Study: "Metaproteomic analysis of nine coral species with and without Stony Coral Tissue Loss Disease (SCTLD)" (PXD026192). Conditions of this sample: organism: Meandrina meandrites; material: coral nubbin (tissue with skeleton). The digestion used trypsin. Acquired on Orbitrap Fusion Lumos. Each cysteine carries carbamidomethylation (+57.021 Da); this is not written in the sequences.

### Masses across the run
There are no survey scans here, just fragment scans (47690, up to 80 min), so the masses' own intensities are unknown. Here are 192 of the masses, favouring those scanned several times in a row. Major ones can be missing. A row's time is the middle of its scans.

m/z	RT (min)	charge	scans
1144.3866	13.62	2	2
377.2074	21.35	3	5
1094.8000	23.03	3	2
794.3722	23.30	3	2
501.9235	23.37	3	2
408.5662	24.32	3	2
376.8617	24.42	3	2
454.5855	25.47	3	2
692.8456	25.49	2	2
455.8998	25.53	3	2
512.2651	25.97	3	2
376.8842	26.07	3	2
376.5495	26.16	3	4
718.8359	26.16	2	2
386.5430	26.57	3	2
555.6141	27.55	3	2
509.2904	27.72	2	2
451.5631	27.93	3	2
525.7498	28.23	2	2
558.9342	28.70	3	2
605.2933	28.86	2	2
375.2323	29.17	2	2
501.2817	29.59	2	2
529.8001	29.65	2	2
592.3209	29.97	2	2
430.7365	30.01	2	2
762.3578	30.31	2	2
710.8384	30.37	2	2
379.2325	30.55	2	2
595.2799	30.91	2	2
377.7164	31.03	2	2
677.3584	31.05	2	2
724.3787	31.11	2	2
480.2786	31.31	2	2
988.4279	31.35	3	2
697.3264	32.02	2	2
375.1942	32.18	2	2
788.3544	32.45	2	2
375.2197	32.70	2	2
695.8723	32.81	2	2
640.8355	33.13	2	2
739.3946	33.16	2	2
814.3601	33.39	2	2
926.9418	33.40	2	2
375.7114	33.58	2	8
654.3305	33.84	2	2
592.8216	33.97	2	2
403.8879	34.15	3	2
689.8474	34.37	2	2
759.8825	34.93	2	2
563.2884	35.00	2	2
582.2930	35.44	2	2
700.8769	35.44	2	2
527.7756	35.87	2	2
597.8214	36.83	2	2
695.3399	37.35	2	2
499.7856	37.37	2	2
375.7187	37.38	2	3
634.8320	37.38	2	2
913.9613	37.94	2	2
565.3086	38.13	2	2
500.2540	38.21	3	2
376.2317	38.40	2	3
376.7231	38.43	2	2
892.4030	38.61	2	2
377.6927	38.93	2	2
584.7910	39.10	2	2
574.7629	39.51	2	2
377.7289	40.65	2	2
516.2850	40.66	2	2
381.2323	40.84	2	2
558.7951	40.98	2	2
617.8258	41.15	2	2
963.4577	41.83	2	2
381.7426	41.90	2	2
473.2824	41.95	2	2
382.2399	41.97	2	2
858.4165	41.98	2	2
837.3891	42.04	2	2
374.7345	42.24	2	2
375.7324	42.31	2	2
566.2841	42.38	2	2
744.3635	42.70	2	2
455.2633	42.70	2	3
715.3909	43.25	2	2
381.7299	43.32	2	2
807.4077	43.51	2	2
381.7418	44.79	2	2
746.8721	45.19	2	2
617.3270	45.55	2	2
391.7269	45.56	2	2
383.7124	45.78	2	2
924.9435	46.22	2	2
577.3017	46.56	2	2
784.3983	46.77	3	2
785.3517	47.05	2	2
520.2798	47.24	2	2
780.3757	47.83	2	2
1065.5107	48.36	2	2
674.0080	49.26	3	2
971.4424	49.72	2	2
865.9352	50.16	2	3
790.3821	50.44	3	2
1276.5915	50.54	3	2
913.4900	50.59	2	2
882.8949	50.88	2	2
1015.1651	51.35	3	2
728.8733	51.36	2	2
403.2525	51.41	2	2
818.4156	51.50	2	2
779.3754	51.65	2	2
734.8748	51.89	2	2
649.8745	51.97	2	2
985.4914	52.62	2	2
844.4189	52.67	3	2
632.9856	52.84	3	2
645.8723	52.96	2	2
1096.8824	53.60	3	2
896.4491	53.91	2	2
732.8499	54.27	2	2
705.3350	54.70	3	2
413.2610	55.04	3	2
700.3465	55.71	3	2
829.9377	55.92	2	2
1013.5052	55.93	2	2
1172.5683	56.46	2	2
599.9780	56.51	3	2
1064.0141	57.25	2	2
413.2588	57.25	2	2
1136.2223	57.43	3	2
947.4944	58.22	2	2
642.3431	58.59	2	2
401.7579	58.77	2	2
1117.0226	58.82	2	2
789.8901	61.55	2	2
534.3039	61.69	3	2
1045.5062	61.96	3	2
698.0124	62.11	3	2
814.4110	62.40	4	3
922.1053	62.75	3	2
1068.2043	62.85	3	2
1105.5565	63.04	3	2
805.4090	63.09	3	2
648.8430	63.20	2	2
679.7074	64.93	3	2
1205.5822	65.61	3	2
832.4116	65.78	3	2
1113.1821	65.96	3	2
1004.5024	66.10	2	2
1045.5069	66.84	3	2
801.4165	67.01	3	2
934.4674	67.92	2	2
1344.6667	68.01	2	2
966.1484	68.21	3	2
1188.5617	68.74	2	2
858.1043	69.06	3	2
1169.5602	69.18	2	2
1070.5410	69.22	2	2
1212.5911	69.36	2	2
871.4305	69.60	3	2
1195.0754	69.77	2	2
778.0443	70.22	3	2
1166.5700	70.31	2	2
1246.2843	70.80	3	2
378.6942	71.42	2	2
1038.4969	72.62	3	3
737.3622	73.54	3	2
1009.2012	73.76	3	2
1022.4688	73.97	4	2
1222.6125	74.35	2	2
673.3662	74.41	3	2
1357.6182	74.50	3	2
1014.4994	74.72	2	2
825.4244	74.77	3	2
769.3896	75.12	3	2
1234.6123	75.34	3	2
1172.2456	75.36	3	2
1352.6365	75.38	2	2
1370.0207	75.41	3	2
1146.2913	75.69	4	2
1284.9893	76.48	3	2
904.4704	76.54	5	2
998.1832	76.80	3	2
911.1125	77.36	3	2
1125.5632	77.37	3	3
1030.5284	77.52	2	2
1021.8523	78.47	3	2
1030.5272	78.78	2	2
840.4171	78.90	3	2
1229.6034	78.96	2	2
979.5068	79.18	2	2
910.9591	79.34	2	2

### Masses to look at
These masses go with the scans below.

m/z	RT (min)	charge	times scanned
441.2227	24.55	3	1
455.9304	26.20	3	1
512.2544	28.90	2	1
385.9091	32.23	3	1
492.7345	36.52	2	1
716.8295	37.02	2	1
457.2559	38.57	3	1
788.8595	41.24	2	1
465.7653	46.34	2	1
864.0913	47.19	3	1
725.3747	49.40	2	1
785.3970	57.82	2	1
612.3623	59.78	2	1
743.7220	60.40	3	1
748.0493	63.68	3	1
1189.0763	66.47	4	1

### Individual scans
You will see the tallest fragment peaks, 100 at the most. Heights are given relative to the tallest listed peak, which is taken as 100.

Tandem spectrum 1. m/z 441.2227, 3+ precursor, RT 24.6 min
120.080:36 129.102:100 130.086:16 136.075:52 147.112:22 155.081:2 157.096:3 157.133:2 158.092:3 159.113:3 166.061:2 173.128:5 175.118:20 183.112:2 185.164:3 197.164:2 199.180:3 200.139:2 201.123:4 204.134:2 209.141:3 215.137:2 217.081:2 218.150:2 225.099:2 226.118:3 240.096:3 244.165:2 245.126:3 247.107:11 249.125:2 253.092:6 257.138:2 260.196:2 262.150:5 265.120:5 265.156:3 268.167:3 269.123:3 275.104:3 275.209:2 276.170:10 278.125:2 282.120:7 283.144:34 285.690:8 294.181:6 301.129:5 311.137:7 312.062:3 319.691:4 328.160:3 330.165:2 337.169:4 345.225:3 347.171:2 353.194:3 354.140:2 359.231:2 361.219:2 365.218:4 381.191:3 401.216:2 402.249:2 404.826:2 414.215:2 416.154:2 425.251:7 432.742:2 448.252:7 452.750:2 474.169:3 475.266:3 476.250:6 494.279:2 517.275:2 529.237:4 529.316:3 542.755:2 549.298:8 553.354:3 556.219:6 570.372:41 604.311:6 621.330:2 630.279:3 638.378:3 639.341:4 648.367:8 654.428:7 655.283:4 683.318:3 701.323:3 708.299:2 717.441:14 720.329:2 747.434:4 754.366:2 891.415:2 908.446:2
Assigned peaks: 120.080 (F immonium), 129.102 (y1-H2O), 130.086 (y1-NH3), 136.075 (Y immonium), 147.112 (y1), 183.112 (y3^2), 265.120 (b4^2), 276.170 (y2-H2O), 294.181 (y2), 328.160 (int. AQQ), 347.171 (int. QAF), 354.140 (int. HDT), 365.218 (y3), 414.215 (b3), 416.154 (int. YHD), 475.266 (y4-H2O), 476.250 (y4-NH3), 529.237 (b4), 604.311 (y5-NH3), 621.330 (y5), 630.279 (b5), 683.318 (b6-H2O), 701.323 (b6), 891.415 (y8-NH3), 908.446 (y8)
Leading candidate: LYHDTAQQAFK 90%

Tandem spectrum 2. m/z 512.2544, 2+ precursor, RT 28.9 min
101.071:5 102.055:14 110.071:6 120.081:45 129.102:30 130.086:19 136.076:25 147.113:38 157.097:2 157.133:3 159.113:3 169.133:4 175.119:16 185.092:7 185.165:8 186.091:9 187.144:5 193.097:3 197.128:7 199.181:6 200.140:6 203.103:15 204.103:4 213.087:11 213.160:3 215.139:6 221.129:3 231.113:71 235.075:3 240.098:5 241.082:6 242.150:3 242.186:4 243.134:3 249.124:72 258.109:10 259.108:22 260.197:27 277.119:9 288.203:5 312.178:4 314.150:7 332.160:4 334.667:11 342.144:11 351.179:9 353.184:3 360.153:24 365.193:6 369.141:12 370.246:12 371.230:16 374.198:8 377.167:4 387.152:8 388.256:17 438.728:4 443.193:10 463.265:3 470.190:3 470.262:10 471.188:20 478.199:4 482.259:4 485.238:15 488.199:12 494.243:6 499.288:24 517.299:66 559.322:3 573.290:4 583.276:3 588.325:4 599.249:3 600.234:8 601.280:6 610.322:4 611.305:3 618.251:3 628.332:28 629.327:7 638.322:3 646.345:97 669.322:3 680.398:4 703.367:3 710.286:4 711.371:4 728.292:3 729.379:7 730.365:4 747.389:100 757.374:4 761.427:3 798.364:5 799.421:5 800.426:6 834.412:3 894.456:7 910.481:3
Assigned peaks: 101.071 (Q immonium), 102.055 (a1), 120.081 (F immonium), 129.102 (y1-H2O), 130.086 (y1-NH3), 147.113 (y1), 240.098 (int. EQ-H2O), 242.150 (int. QL), 242.186 (y2-H2O), 249.124 (a2), 258.109 (int. EQ), 259.108 (b2-H2O), 260.197 (y2), 277.119 (b2), 360.153 (b3-H2O), 365.193 (y6-H2O^2), 369.141 (int. EEQ-H2O), 370.246 (y3-H2O), 371.230 (y3-NH3), 374.198 (y6^2), 387.152 (int. EEQ), 388.256 (y3), 438.728 (y7-H2O^2), 488.199 (int. TEEQ), 499.288 (y4-H2O), 517.299 (y4), 628.332 (y5-H2O), 646.345 (y5), 729.379 (y6-H2O), 730.365 (y6-NH3), 747.389 (y6), 894.456 (y7)
Leading candidate: EFTEEQLK 99%

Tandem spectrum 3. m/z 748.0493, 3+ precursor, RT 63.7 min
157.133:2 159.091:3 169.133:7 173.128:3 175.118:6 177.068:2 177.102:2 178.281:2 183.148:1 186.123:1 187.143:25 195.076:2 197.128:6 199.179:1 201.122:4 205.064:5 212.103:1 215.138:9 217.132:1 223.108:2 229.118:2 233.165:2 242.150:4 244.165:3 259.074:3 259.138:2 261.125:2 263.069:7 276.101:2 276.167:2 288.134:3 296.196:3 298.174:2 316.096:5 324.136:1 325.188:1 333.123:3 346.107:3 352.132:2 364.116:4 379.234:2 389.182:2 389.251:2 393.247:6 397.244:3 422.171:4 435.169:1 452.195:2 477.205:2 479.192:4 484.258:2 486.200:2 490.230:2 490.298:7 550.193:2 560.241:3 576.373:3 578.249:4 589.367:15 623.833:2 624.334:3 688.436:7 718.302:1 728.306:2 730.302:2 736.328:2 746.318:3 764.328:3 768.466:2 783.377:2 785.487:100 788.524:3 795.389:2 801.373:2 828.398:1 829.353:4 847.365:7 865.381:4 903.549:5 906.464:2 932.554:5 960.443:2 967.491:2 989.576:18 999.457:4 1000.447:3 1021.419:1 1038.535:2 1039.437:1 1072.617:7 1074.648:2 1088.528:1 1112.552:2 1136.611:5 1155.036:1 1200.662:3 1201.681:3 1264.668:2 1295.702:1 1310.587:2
Assigned peaks: 159.091 (W immonium), 173.128 (int. VT-CO), 175.118 (y1), 177.068 (int. M[Oxidation]G-CO), 186.123 (y3-H2O^2), 187.143 (a2), 197.128 (b2-H2O), 201.122 (int. VT), 205.064 (int. M[Oxidation]G), 215.138 (b2), 242.150 (int. LQ), 259.138 (y2-NH3), 261.125 (int. IM[Oxidation]), 263.069 (int. M[Oxidation]D), 276.101 (int. QM[Oxidation]), 276.167 (y2), 288.134 (int. TW), 296.196 (int. PVV), 298.174 (b3-CH4SO), 333.123 (int. QM[Oxidation]G), 346.107 (int. M[Oxidation]DT-H2O), 352.132 (int. M[Oxidation]GF), 364.116 (int. M[Oxidation]DT), 389.182 (int. TWT), 389.251 (y3), 393.247 (y7^2), 397.244 (int. PVVT), 477.205 (b4), 490.230 (int. TLQM[Oxidation]), 490.298 (y4), 550.193 (int. M[Oxidation]DTW), 560.241 (b5-H2O), 578.249 (b5), 589.367 (y5), 623.833 (y11-H2O^2), 624.334 (y11-H2O^2 13C), 688.436 (y6), 736.328 (a6), 746.318 (b6-H2O), 764.328 (b6), 768.466 (y7-NH3), 785.487 (y7), 801.373 (b7-CH4SO), 847.365 (b7-H2O), 865.381 (b7), 932.554 (y8), 960.443 (b8-H2O), 989.576 (y9), 1072.617 (y10-CH4SO), 1136.611 (y10), 1264.668 (y11), 1310.587 (b11)
Leading candidate: TIM[Oxidation]DTWTLQM[Oxidation]GFPVVTITR 99%

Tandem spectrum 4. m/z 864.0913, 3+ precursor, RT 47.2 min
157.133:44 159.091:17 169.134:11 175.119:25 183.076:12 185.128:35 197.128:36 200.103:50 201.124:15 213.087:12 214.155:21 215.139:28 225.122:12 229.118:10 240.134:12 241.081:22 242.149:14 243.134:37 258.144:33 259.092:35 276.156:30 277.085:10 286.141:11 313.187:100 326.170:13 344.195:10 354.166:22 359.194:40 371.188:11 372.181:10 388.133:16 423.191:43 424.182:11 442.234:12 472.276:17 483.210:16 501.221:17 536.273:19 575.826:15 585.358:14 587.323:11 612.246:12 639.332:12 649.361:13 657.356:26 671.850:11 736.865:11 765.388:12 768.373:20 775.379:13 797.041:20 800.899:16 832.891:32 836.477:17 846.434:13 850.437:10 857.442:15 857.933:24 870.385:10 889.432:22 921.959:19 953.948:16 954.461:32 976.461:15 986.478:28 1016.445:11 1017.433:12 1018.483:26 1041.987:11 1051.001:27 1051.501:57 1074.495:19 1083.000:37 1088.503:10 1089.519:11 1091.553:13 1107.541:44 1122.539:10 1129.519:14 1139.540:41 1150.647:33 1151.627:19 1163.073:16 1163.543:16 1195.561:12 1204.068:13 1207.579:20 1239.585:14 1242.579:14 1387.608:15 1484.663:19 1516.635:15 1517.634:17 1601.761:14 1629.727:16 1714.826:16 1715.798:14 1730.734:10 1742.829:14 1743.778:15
Assigned peaks: 157.133 (a2), 185.128 (b2), 258.144 (y2-H2O), 276.156 (y2), 313.187 (b3), 359.194 (y3-CH4SO), 388.133 (int. EEE), 423.191 (y3), 472.276 (y4-CH4SO), 501.221 (int. LEEE), 536.273 (y4), 585.358 (y5-CH4SO), 639.332 (y10^2), 649.361 (y5), 768.373 (y12^2), 800.899 (y13-CH4SO^2), 832.891 (y13^2), 857.442 (y14-CH4SO^2), 889.432 (y14^2), 921.959 (y15-CH4SO^2), 953.948 (y15^2), 986.478 (y16-CH4SO^2), 1018.483 (y16^2), 1051.001 (y17-CH4SO^2), 1051.501 (y17-CH4SO^2 13C), 1074.495 (y17-NH3^2), 1083.000 (y17^2), 1107.541 (y18-CH4SO^2), 1139.540 (y18^2)
Leading candidate: IAQLEEELEEERTQNELLM[Oxidation]EK 99%

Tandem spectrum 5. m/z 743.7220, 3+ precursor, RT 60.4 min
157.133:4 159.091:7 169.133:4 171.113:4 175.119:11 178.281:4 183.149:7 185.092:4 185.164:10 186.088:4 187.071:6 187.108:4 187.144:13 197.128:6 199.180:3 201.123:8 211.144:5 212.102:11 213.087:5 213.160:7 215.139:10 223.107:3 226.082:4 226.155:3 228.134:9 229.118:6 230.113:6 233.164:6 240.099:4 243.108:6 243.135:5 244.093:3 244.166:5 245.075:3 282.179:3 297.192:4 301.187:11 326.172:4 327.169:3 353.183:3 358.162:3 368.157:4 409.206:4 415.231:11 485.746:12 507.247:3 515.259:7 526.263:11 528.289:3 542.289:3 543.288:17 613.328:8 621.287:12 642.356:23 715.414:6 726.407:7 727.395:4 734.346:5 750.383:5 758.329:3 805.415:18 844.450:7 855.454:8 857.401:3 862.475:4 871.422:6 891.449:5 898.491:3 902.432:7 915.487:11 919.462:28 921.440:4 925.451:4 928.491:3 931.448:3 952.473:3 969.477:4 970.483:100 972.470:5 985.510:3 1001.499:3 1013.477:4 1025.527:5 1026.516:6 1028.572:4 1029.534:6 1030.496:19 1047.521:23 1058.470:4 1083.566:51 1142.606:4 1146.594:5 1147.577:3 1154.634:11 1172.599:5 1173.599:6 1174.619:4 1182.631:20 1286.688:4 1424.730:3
Assigned peaks: 185.164 (a2), 201.123 (int. DL-CO), 213.160 (b2), 215.139 (int. EL-CO), 226.155 (y2-H2O), 228.134 (int. VQ), 229.118 (int. DL), 243.108 (int. QN), 243.135 (int. EL), 244.166 (y2), 245.075 (int. DE), 301.187 (y3), 358.162 (int. DEL), 415.231 (y4), 485.746 (b8^2), 526.263 (y5-NH3), 542.289 (b9^2), 543.288 (y5), 613.328 (b5), 642.356 (y6), 726.407 (b6), 805.415 (y7), 855.454 (b7), 902.432 (y8-NH3), 919.462 (y8), 952.473 (b8-H2O), 970.483 (b8), 1030.496 (y9-NH3), 1047.521 (y9), 1083.566 (b9), 1146.594 (y10), 1154.634 (a10), 1182.631 (b10), 1424.730 (b12)
Leading candidate: VLRDELEDLVQNYVQNGPK 99%

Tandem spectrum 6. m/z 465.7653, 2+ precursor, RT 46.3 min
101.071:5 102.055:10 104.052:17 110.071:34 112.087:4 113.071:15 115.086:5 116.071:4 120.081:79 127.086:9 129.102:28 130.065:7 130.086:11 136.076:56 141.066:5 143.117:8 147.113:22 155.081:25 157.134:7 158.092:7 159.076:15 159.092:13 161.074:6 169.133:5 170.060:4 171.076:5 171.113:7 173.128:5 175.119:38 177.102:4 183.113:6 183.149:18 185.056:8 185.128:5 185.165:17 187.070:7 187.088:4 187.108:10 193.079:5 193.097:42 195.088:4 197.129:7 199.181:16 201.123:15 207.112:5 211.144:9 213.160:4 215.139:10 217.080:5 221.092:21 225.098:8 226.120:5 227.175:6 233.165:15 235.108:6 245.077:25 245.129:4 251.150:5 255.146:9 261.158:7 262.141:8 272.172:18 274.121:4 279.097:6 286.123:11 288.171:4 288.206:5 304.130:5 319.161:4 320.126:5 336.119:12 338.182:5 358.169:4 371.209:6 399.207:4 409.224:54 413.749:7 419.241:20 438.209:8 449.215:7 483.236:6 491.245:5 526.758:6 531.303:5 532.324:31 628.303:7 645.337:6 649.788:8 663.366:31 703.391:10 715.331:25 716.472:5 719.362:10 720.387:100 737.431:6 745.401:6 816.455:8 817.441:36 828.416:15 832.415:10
Assigned peaks: 104.052 (M immonium), 112.087 (R-NH3 immonium), 120.081 (F immonium), 158.092 (y1-NH3), 175.119 (y1), 183.149 (a2), 211.144 (b2), 255.146 (y2-NH3), 272.172 (y2), 286.123 (int. PGM), 371.209 (a4), 399.207 (b4), 409.224 (y7^2), 419.241 (y3), 532.324 (y4), 663.366 (y5), 720.387 (y6), 817.441 (y7)
Leading candidate: LPGMLFPR 99%

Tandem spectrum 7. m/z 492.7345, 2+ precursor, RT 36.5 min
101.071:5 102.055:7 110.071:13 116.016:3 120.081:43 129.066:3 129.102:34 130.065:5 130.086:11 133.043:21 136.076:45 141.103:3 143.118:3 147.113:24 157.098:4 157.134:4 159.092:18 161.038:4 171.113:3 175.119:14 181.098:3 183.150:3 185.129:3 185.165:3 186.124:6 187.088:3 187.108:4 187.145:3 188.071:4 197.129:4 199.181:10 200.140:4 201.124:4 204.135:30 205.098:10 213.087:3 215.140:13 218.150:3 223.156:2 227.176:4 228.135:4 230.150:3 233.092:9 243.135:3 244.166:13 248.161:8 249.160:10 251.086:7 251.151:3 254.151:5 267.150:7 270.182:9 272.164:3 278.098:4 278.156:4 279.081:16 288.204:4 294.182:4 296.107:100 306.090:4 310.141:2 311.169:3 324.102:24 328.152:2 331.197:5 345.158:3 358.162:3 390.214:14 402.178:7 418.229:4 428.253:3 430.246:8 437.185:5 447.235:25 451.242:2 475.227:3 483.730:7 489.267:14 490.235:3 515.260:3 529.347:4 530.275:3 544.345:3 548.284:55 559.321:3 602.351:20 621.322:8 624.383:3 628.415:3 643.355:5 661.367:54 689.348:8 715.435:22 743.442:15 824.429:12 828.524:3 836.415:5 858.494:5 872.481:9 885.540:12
Assigned peaks: 129.102 (y1-H2O), 130.086 (y1-NH3), 133.043 (a1), 136.076 (Y immonium), 147.113 (y1), 159.092 (W immonium), 186.124 (y2-H2O), 187.108 (y2-NH3), 187.145 (int. IT-CO), 197.129 (int. IT-H2O), 204.135 (y2), 215.140 (int. IT), 296.107 (a2), 306.090 (b2-H2O), 324.102 (b2), 345.158 (int. TGW), 390.214 (y3), 402.178 (int. TGWG), 437.185 (b3), 447.235 (y4), 483.730 (precursor-H2O^2), 530.275 (y5-H2O), 548.284 (y5), 643.355 (y6-H2O), 661.367 (y6), 824.429 (y7)
Leading candidate: CYITGWGK 99%

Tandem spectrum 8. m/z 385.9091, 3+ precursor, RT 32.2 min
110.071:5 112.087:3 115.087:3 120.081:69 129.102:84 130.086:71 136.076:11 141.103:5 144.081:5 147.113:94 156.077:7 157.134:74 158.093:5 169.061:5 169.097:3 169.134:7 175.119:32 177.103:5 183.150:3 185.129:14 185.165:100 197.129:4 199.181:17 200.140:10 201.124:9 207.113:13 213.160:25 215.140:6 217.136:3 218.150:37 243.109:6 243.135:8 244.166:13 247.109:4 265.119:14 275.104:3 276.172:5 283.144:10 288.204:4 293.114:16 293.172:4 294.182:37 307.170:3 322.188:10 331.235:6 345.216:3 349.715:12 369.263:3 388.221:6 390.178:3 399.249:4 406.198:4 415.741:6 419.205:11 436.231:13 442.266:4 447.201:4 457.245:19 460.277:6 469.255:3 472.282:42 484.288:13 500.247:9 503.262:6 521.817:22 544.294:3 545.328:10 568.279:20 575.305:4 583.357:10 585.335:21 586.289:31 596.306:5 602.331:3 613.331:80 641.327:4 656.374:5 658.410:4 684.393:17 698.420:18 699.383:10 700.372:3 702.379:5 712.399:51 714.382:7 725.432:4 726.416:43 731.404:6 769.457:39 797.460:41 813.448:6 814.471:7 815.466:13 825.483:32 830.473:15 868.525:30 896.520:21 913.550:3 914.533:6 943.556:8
Assigned peaks: no assignments
Leading candidate: no peptide assigned

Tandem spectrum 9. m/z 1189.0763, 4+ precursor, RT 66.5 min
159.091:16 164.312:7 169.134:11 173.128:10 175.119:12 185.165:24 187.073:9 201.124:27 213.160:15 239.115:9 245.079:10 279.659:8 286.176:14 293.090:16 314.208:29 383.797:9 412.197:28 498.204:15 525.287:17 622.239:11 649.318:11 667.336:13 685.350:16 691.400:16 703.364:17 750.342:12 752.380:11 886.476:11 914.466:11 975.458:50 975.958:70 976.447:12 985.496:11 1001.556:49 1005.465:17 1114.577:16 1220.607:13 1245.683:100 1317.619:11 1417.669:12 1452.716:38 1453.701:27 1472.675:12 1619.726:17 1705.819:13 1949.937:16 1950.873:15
Assigned peaks: no assignments
Leading candidate: none found

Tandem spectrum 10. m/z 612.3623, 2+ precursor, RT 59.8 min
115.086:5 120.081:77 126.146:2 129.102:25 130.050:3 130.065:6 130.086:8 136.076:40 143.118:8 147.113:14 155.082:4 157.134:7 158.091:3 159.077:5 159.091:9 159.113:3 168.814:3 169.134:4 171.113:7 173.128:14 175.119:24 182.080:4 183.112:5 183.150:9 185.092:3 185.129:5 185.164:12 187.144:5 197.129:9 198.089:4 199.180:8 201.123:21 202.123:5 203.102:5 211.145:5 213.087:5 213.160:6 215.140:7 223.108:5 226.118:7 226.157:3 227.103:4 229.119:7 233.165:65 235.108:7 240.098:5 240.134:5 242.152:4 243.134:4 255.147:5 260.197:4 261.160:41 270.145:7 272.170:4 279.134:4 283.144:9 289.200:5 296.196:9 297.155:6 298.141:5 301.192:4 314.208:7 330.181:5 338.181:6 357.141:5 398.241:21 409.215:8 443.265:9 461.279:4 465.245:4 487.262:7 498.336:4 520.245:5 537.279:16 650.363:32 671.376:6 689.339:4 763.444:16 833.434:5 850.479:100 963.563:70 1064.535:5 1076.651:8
Assigned peaks: 120.081 (F immonium), 136.076 (Y immonium), 158.091 (y1-NH3), 173.128 (int. IS-CO), 175.119 (y1), 183.112 (int. IS-H2O), 201.123 (int. IS), 233.165 (a2), 235.108 (int. AY), 242.152 (int. LQ), 261.160 (b2), 296.196 (int. LIS-H2O), 314.208 (int. LIS), 338.181 (y2), 409.215 (y3), 443.265 (b4-H2O), 461.279 (b4), 520.245 (y4-NH3), 537.279 (y4), 650.363 (y5), 763.444 (y6), 850.479 (y7), 963.563 (y8), 1076.651 (y9)
Leading candidate: FLISLLQAYR 99%

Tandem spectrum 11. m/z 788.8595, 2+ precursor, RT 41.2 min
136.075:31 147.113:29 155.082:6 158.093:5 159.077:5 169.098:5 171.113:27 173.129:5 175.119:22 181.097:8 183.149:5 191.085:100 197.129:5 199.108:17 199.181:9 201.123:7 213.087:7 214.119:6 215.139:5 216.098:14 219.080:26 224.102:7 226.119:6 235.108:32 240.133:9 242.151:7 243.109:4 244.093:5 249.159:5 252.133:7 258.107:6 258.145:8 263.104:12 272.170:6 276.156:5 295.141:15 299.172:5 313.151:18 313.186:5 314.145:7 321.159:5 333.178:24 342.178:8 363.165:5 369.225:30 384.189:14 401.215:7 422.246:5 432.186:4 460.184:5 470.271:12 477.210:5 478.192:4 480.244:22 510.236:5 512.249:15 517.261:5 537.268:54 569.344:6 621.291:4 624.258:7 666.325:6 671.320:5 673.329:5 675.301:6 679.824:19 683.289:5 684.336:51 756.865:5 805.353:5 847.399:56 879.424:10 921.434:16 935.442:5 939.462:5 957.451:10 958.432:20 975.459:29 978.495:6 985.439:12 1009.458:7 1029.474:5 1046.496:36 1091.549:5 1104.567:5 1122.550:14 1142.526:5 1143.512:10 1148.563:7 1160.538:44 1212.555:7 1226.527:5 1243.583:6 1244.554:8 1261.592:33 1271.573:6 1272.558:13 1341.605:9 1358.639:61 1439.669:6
Assigned peaks: 136.075 (Y immonium), 147.113 (y1), 155.082 (b2-CH4SO), 169.098 (int. AP), 171.113 (int. PT-CO), 181.097 (int. PT-H2O), 191.085 (a2), 199.108 (int. PT), 216.098 (int. TN), 219.080 (b2), 252.133 (b3-CH4SO), 258.145 (y2-H2O), 276.156 (y2), 295.141 (int. PTN-H2O), 313.151 (int. PTN), 314.145 (int. NAQ), 333.178 (y3), 363.165 (int. AQY), 384.189 (int. APTN), 477.210 (int. NAQY), 480.244 (y4), 510.236 (int. AQYF), 512.249 (int. PTNAQ), 537.268 (y5), 666.325 (y6-H2O), 679.824 (y12^2), 684.336 (y6), 756.865 (precursor-CH4SO^2), 847.399 (y7), 957.451 (y8-H2O), 958.432 (y8-NH3), 975.459 (y8), 1029.474 (y9-NH3), 1046.496 (y9), 1142.526 (y10-H2O), 1143.512 (y10-NH3), 1160.538 (y10), 1226.527 (b11-H2O), 1243.583 (y11-H2O), 1261.592 (y11), 1341.605 (y12-NH3), 1358.639 (y12)
Leading candidate: M[Oxidation]APTNAQYFGFGEK 99%

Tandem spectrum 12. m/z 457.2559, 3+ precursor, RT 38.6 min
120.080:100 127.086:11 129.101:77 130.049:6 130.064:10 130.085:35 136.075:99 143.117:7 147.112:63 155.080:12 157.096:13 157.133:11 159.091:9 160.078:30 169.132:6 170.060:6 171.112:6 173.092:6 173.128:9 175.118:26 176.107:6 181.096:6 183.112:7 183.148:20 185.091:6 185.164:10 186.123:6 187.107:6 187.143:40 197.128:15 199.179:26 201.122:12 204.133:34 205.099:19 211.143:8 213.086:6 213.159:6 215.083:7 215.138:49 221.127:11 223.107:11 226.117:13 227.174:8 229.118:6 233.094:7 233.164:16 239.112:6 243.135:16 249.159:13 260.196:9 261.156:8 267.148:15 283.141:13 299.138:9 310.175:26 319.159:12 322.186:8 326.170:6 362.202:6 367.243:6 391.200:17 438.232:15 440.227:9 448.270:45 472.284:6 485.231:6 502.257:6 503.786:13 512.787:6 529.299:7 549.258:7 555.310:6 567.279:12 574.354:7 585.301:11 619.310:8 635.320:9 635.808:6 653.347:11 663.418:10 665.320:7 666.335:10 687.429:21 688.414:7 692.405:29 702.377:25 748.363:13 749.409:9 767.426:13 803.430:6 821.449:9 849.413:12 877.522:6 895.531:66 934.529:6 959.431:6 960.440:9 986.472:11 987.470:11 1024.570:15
Assigned peaks: 129.101 (y1-H2O), 130.085 (y1-NH3), 147.112 (y1), 186.123 (y2-H2O), 187.107 (y2-NH3), 204.133 (y2), 205.099 (a2), 215.083 (b2-H2O), 233.094 (b2), 319.159 (y3), 326.170 (int. PLN[Deamidated]), 367.243 (int. PIR), 448.270 (y8^2), 503.786 (y9-H2O^2), 512.787 (y9^2), 529.299 (y5), 692.405 (int. PIRPLN[Deamidated]), 895.531 (y8), 1024.570 (y9)
Leading candidate: MTLEPIRPLN[Deamidated]GK 99%

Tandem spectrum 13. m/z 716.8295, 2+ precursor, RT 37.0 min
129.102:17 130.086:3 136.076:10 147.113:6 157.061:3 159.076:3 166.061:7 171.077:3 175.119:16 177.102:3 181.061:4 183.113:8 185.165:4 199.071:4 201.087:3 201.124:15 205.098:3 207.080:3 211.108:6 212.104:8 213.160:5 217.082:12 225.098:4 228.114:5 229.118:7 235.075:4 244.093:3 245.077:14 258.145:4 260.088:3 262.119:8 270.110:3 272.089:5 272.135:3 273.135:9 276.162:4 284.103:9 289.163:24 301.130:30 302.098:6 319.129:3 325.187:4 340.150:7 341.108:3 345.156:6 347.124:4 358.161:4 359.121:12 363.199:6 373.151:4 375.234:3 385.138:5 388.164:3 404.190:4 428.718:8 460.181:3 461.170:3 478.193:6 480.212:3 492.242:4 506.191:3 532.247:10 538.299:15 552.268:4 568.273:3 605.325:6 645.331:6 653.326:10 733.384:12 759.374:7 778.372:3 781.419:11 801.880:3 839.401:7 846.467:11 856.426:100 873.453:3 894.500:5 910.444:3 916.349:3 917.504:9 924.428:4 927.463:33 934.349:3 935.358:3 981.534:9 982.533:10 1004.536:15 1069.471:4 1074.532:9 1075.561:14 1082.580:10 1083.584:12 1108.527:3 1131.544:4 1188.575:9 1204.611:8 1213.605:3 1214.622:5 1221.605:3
Assigned peaks: 175.119 (y1), 217.082 (a2), 244.093 (int. EGG), 245.077 (b2), 262.119 (int. GGF), 272.135 (y2-NH3), 289.163 (y2), 302.098 (b3), 325.187 (int. PNI), 341.108 (b4-H2O), 359.121 (b4), 404.190 (y3), 428.718 (y7^2), 478.193 (a5), 506.191 (b5), 532.247 (y4), 568.273 (int. PNIQD), 645.331 (y5), 759.374 (y6), 839.401 (y7-NH3), 856.426 (y7), 910.444 (y8-NH3), 927.463 (y8), 1074.532 (y9), 1131.544 (y10), 1188.575 (y11)
Leading candidate: DEGGFAPNIQDNR 99%

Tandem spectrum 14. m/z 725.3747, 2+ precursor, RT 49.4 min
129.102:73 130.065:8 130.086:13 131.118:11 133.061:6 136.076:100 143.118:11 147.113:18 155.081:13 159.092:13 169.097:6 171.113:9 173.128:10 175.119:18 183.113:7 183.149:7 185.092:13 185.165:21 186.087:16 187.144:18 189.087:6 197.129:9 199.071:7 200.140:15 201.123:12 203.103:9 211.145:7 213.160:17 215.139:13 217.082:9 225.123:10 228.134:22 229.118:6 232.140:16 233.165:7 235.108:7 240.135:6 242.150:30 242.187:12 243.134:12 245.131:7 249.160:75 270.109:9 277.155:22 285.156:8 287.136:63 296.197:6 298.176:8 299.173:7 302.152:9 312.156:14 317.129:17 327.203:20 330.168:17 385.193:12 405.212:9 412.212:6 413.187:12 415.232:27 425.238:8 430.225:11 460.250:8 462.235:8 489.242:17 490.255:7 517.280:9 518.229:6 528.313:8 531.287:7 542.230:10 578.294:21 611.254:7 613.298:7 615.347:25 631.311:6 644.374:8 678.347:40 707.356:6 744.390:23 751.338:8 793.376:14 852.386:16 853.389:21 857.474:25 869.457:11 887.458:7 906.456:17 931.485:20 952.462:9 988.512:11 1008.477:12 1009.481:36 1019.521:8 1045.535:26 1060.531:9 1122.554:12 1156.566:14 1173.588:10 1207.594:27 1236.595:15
Assigned peaks: 175.119 (y1), 225.123 (b2-NH3), 232.140 (y2), 242.150 (b2), 460.250 (y4), 531.287 (y5), 644.374 (y6), 931.485 (y9), 1060.531 (y10), 1207.594 (y11)
Leading candidate: LQFEGTEIALDGR isolated at M+1 90%

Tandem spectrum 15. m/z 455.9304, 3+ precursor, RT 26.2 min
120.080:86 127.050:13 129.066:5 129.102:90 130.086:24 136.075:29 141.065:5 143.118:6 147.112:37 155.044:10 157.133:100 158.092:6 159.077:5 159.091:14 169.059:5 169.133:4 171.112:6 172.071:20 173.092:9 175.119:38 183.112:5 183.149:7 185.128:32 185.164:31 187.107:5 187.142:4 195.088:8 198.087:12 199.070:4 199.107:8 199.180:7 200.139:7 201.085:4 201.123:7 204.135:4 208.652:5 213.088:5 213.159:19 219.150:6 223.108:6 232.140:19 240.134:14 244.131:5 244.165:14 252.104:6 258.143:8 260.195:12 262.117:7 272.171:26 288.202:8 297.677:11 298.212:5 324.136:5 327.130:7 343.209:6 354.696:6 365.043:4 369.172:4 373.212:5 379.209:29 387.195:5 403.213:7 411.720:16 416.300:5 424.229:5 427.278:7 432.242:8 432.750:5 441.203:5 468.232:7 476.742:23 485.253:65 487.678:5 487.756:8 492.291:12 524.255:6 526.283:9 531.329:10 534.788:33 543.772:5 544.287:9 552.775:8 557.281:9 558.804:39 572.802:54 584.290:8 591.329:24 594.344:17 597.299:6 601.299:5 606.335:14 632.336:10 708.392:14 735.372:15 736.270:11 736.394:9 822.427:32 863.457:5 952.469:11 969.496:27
Assigned peaks: 120.080 (F immonium), 157.133 (a2), 158.092 (y1-NH3), 175.119 (y1), 185.128 (b2), 272.171 (y2), 297.677 (y5^2), 298.212 (b3), 354.696 (y6^2), 411.720 (y7^2), 476.742 (y8-NH3^2), 485.253 (y8^2), 534.788 (y9^2), 591.329 (y10^2), 594.344 (y5), 708.392 (y6), 822.427 (y7), 952.469 (y8-NH3), 969.496 (y8)
Leading candidate: AILVFNNHGKPR 99%

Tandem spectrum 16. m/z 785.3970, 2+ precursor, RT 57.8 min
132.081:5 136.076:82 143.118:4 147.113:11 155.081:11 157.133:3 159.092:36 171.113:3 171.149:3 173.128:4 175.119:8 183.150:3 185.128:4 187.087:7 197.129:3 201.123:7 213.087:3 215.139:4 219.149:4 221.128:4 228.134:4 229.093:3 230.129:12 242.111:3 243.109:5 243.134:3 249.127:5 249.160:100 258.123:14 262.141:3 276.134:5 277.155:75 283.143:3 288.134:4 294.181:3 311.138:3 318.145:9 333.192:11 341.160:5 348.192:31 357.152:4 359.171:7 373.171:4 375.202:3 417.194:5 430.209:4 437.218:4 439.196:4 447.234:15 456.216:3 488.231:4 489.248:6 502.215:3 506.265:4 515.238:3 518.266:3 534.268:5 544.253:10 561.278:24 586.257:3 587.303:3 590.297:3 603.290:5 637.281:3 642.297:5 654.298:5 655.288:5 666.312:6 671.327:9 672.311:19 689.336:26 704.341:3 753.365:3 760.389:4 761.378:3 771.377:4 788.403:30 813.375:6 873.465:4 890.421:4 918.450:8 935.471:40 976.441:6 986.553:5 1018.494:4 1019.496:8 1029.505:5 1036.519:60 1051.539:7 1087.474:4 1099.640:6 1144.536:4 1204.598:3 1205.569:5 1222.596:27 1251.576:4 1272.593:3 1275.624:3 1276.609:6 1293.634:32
Assigned peaks: 136.076 (Y immonium), 147.113 (y1), 157.133 (int. LA-CO), 159.092 (W immonium), 185.128 (int. LA), 228.134 (int. VQ), 229.093 (int. NN), 230.129 (int. AW-CO), 243.109 (int. QN), 249.160 (a2), 258.123 (int. AW), 277.155 (b2), 288.134 (int. WT), 333.192 (y2), 341.160 (int. AWT-H2O), 348.192 (b3), 357.152 (int. QNN), 359.171 (int. AWT), 375.202 (int. FVQ), 430.209 (y3-NH3), 447.234 (y3), 456.216 (int. VQNN), 489.248 (int. FVQN), 534.268 (b4), 544.253 (y4-NH3), 561.278 (y4), 603.290 (y9-NH3^2), 672.311 (y5-NH3), 689.336 (y5), 771.377 (y6-NH3), 788.403 (y6), 918.450 (y7-NH3), 935.471 (y7), 1019.496 (y8-NH3), 1036.519 (y8), 1204.598 (y9-H2O), 1205.569 (y9-NH3), 1222.596 (y9), 1275.624 (y10-H2O), 1276.609 (y10-NH3), 1293.634 (y10)
Leading candidate: YLAWTFVQNNWK 99%

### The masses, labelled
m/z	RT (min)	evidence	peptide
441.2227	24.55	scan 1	LYHDTAQQAFK
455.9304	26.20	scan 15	AILVFNNHGKPR
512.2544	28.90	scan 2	EFTEEQLK
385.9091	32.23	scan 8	unlabelled
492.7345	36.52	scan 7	CYITGWGK
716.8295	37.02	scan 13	DEGGFAPNIQDNR
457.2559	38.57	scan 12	MTLEPIRPLN[Deamidated]GK
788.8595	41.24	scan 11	M[Oxidation]APTNAQYFGFGEK
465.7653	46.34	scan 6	LPGMLFPR
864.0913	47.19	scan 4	IAQLEEELEEERTQNELLM[Oxidation]EK
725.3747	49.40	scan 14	LQFEGTEIALDGR isolated at M+1
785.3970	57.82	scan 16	YLAWTFVQNNWK
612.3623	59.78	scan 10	FLISLLQAYR
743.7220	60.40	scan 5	VLRDELEDLVQNYVQNGPK
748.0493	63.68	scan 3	TIM[Oxidation]DTWTLQM[Oxidation]GFPVVTITR
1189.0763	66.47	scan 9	unlabelled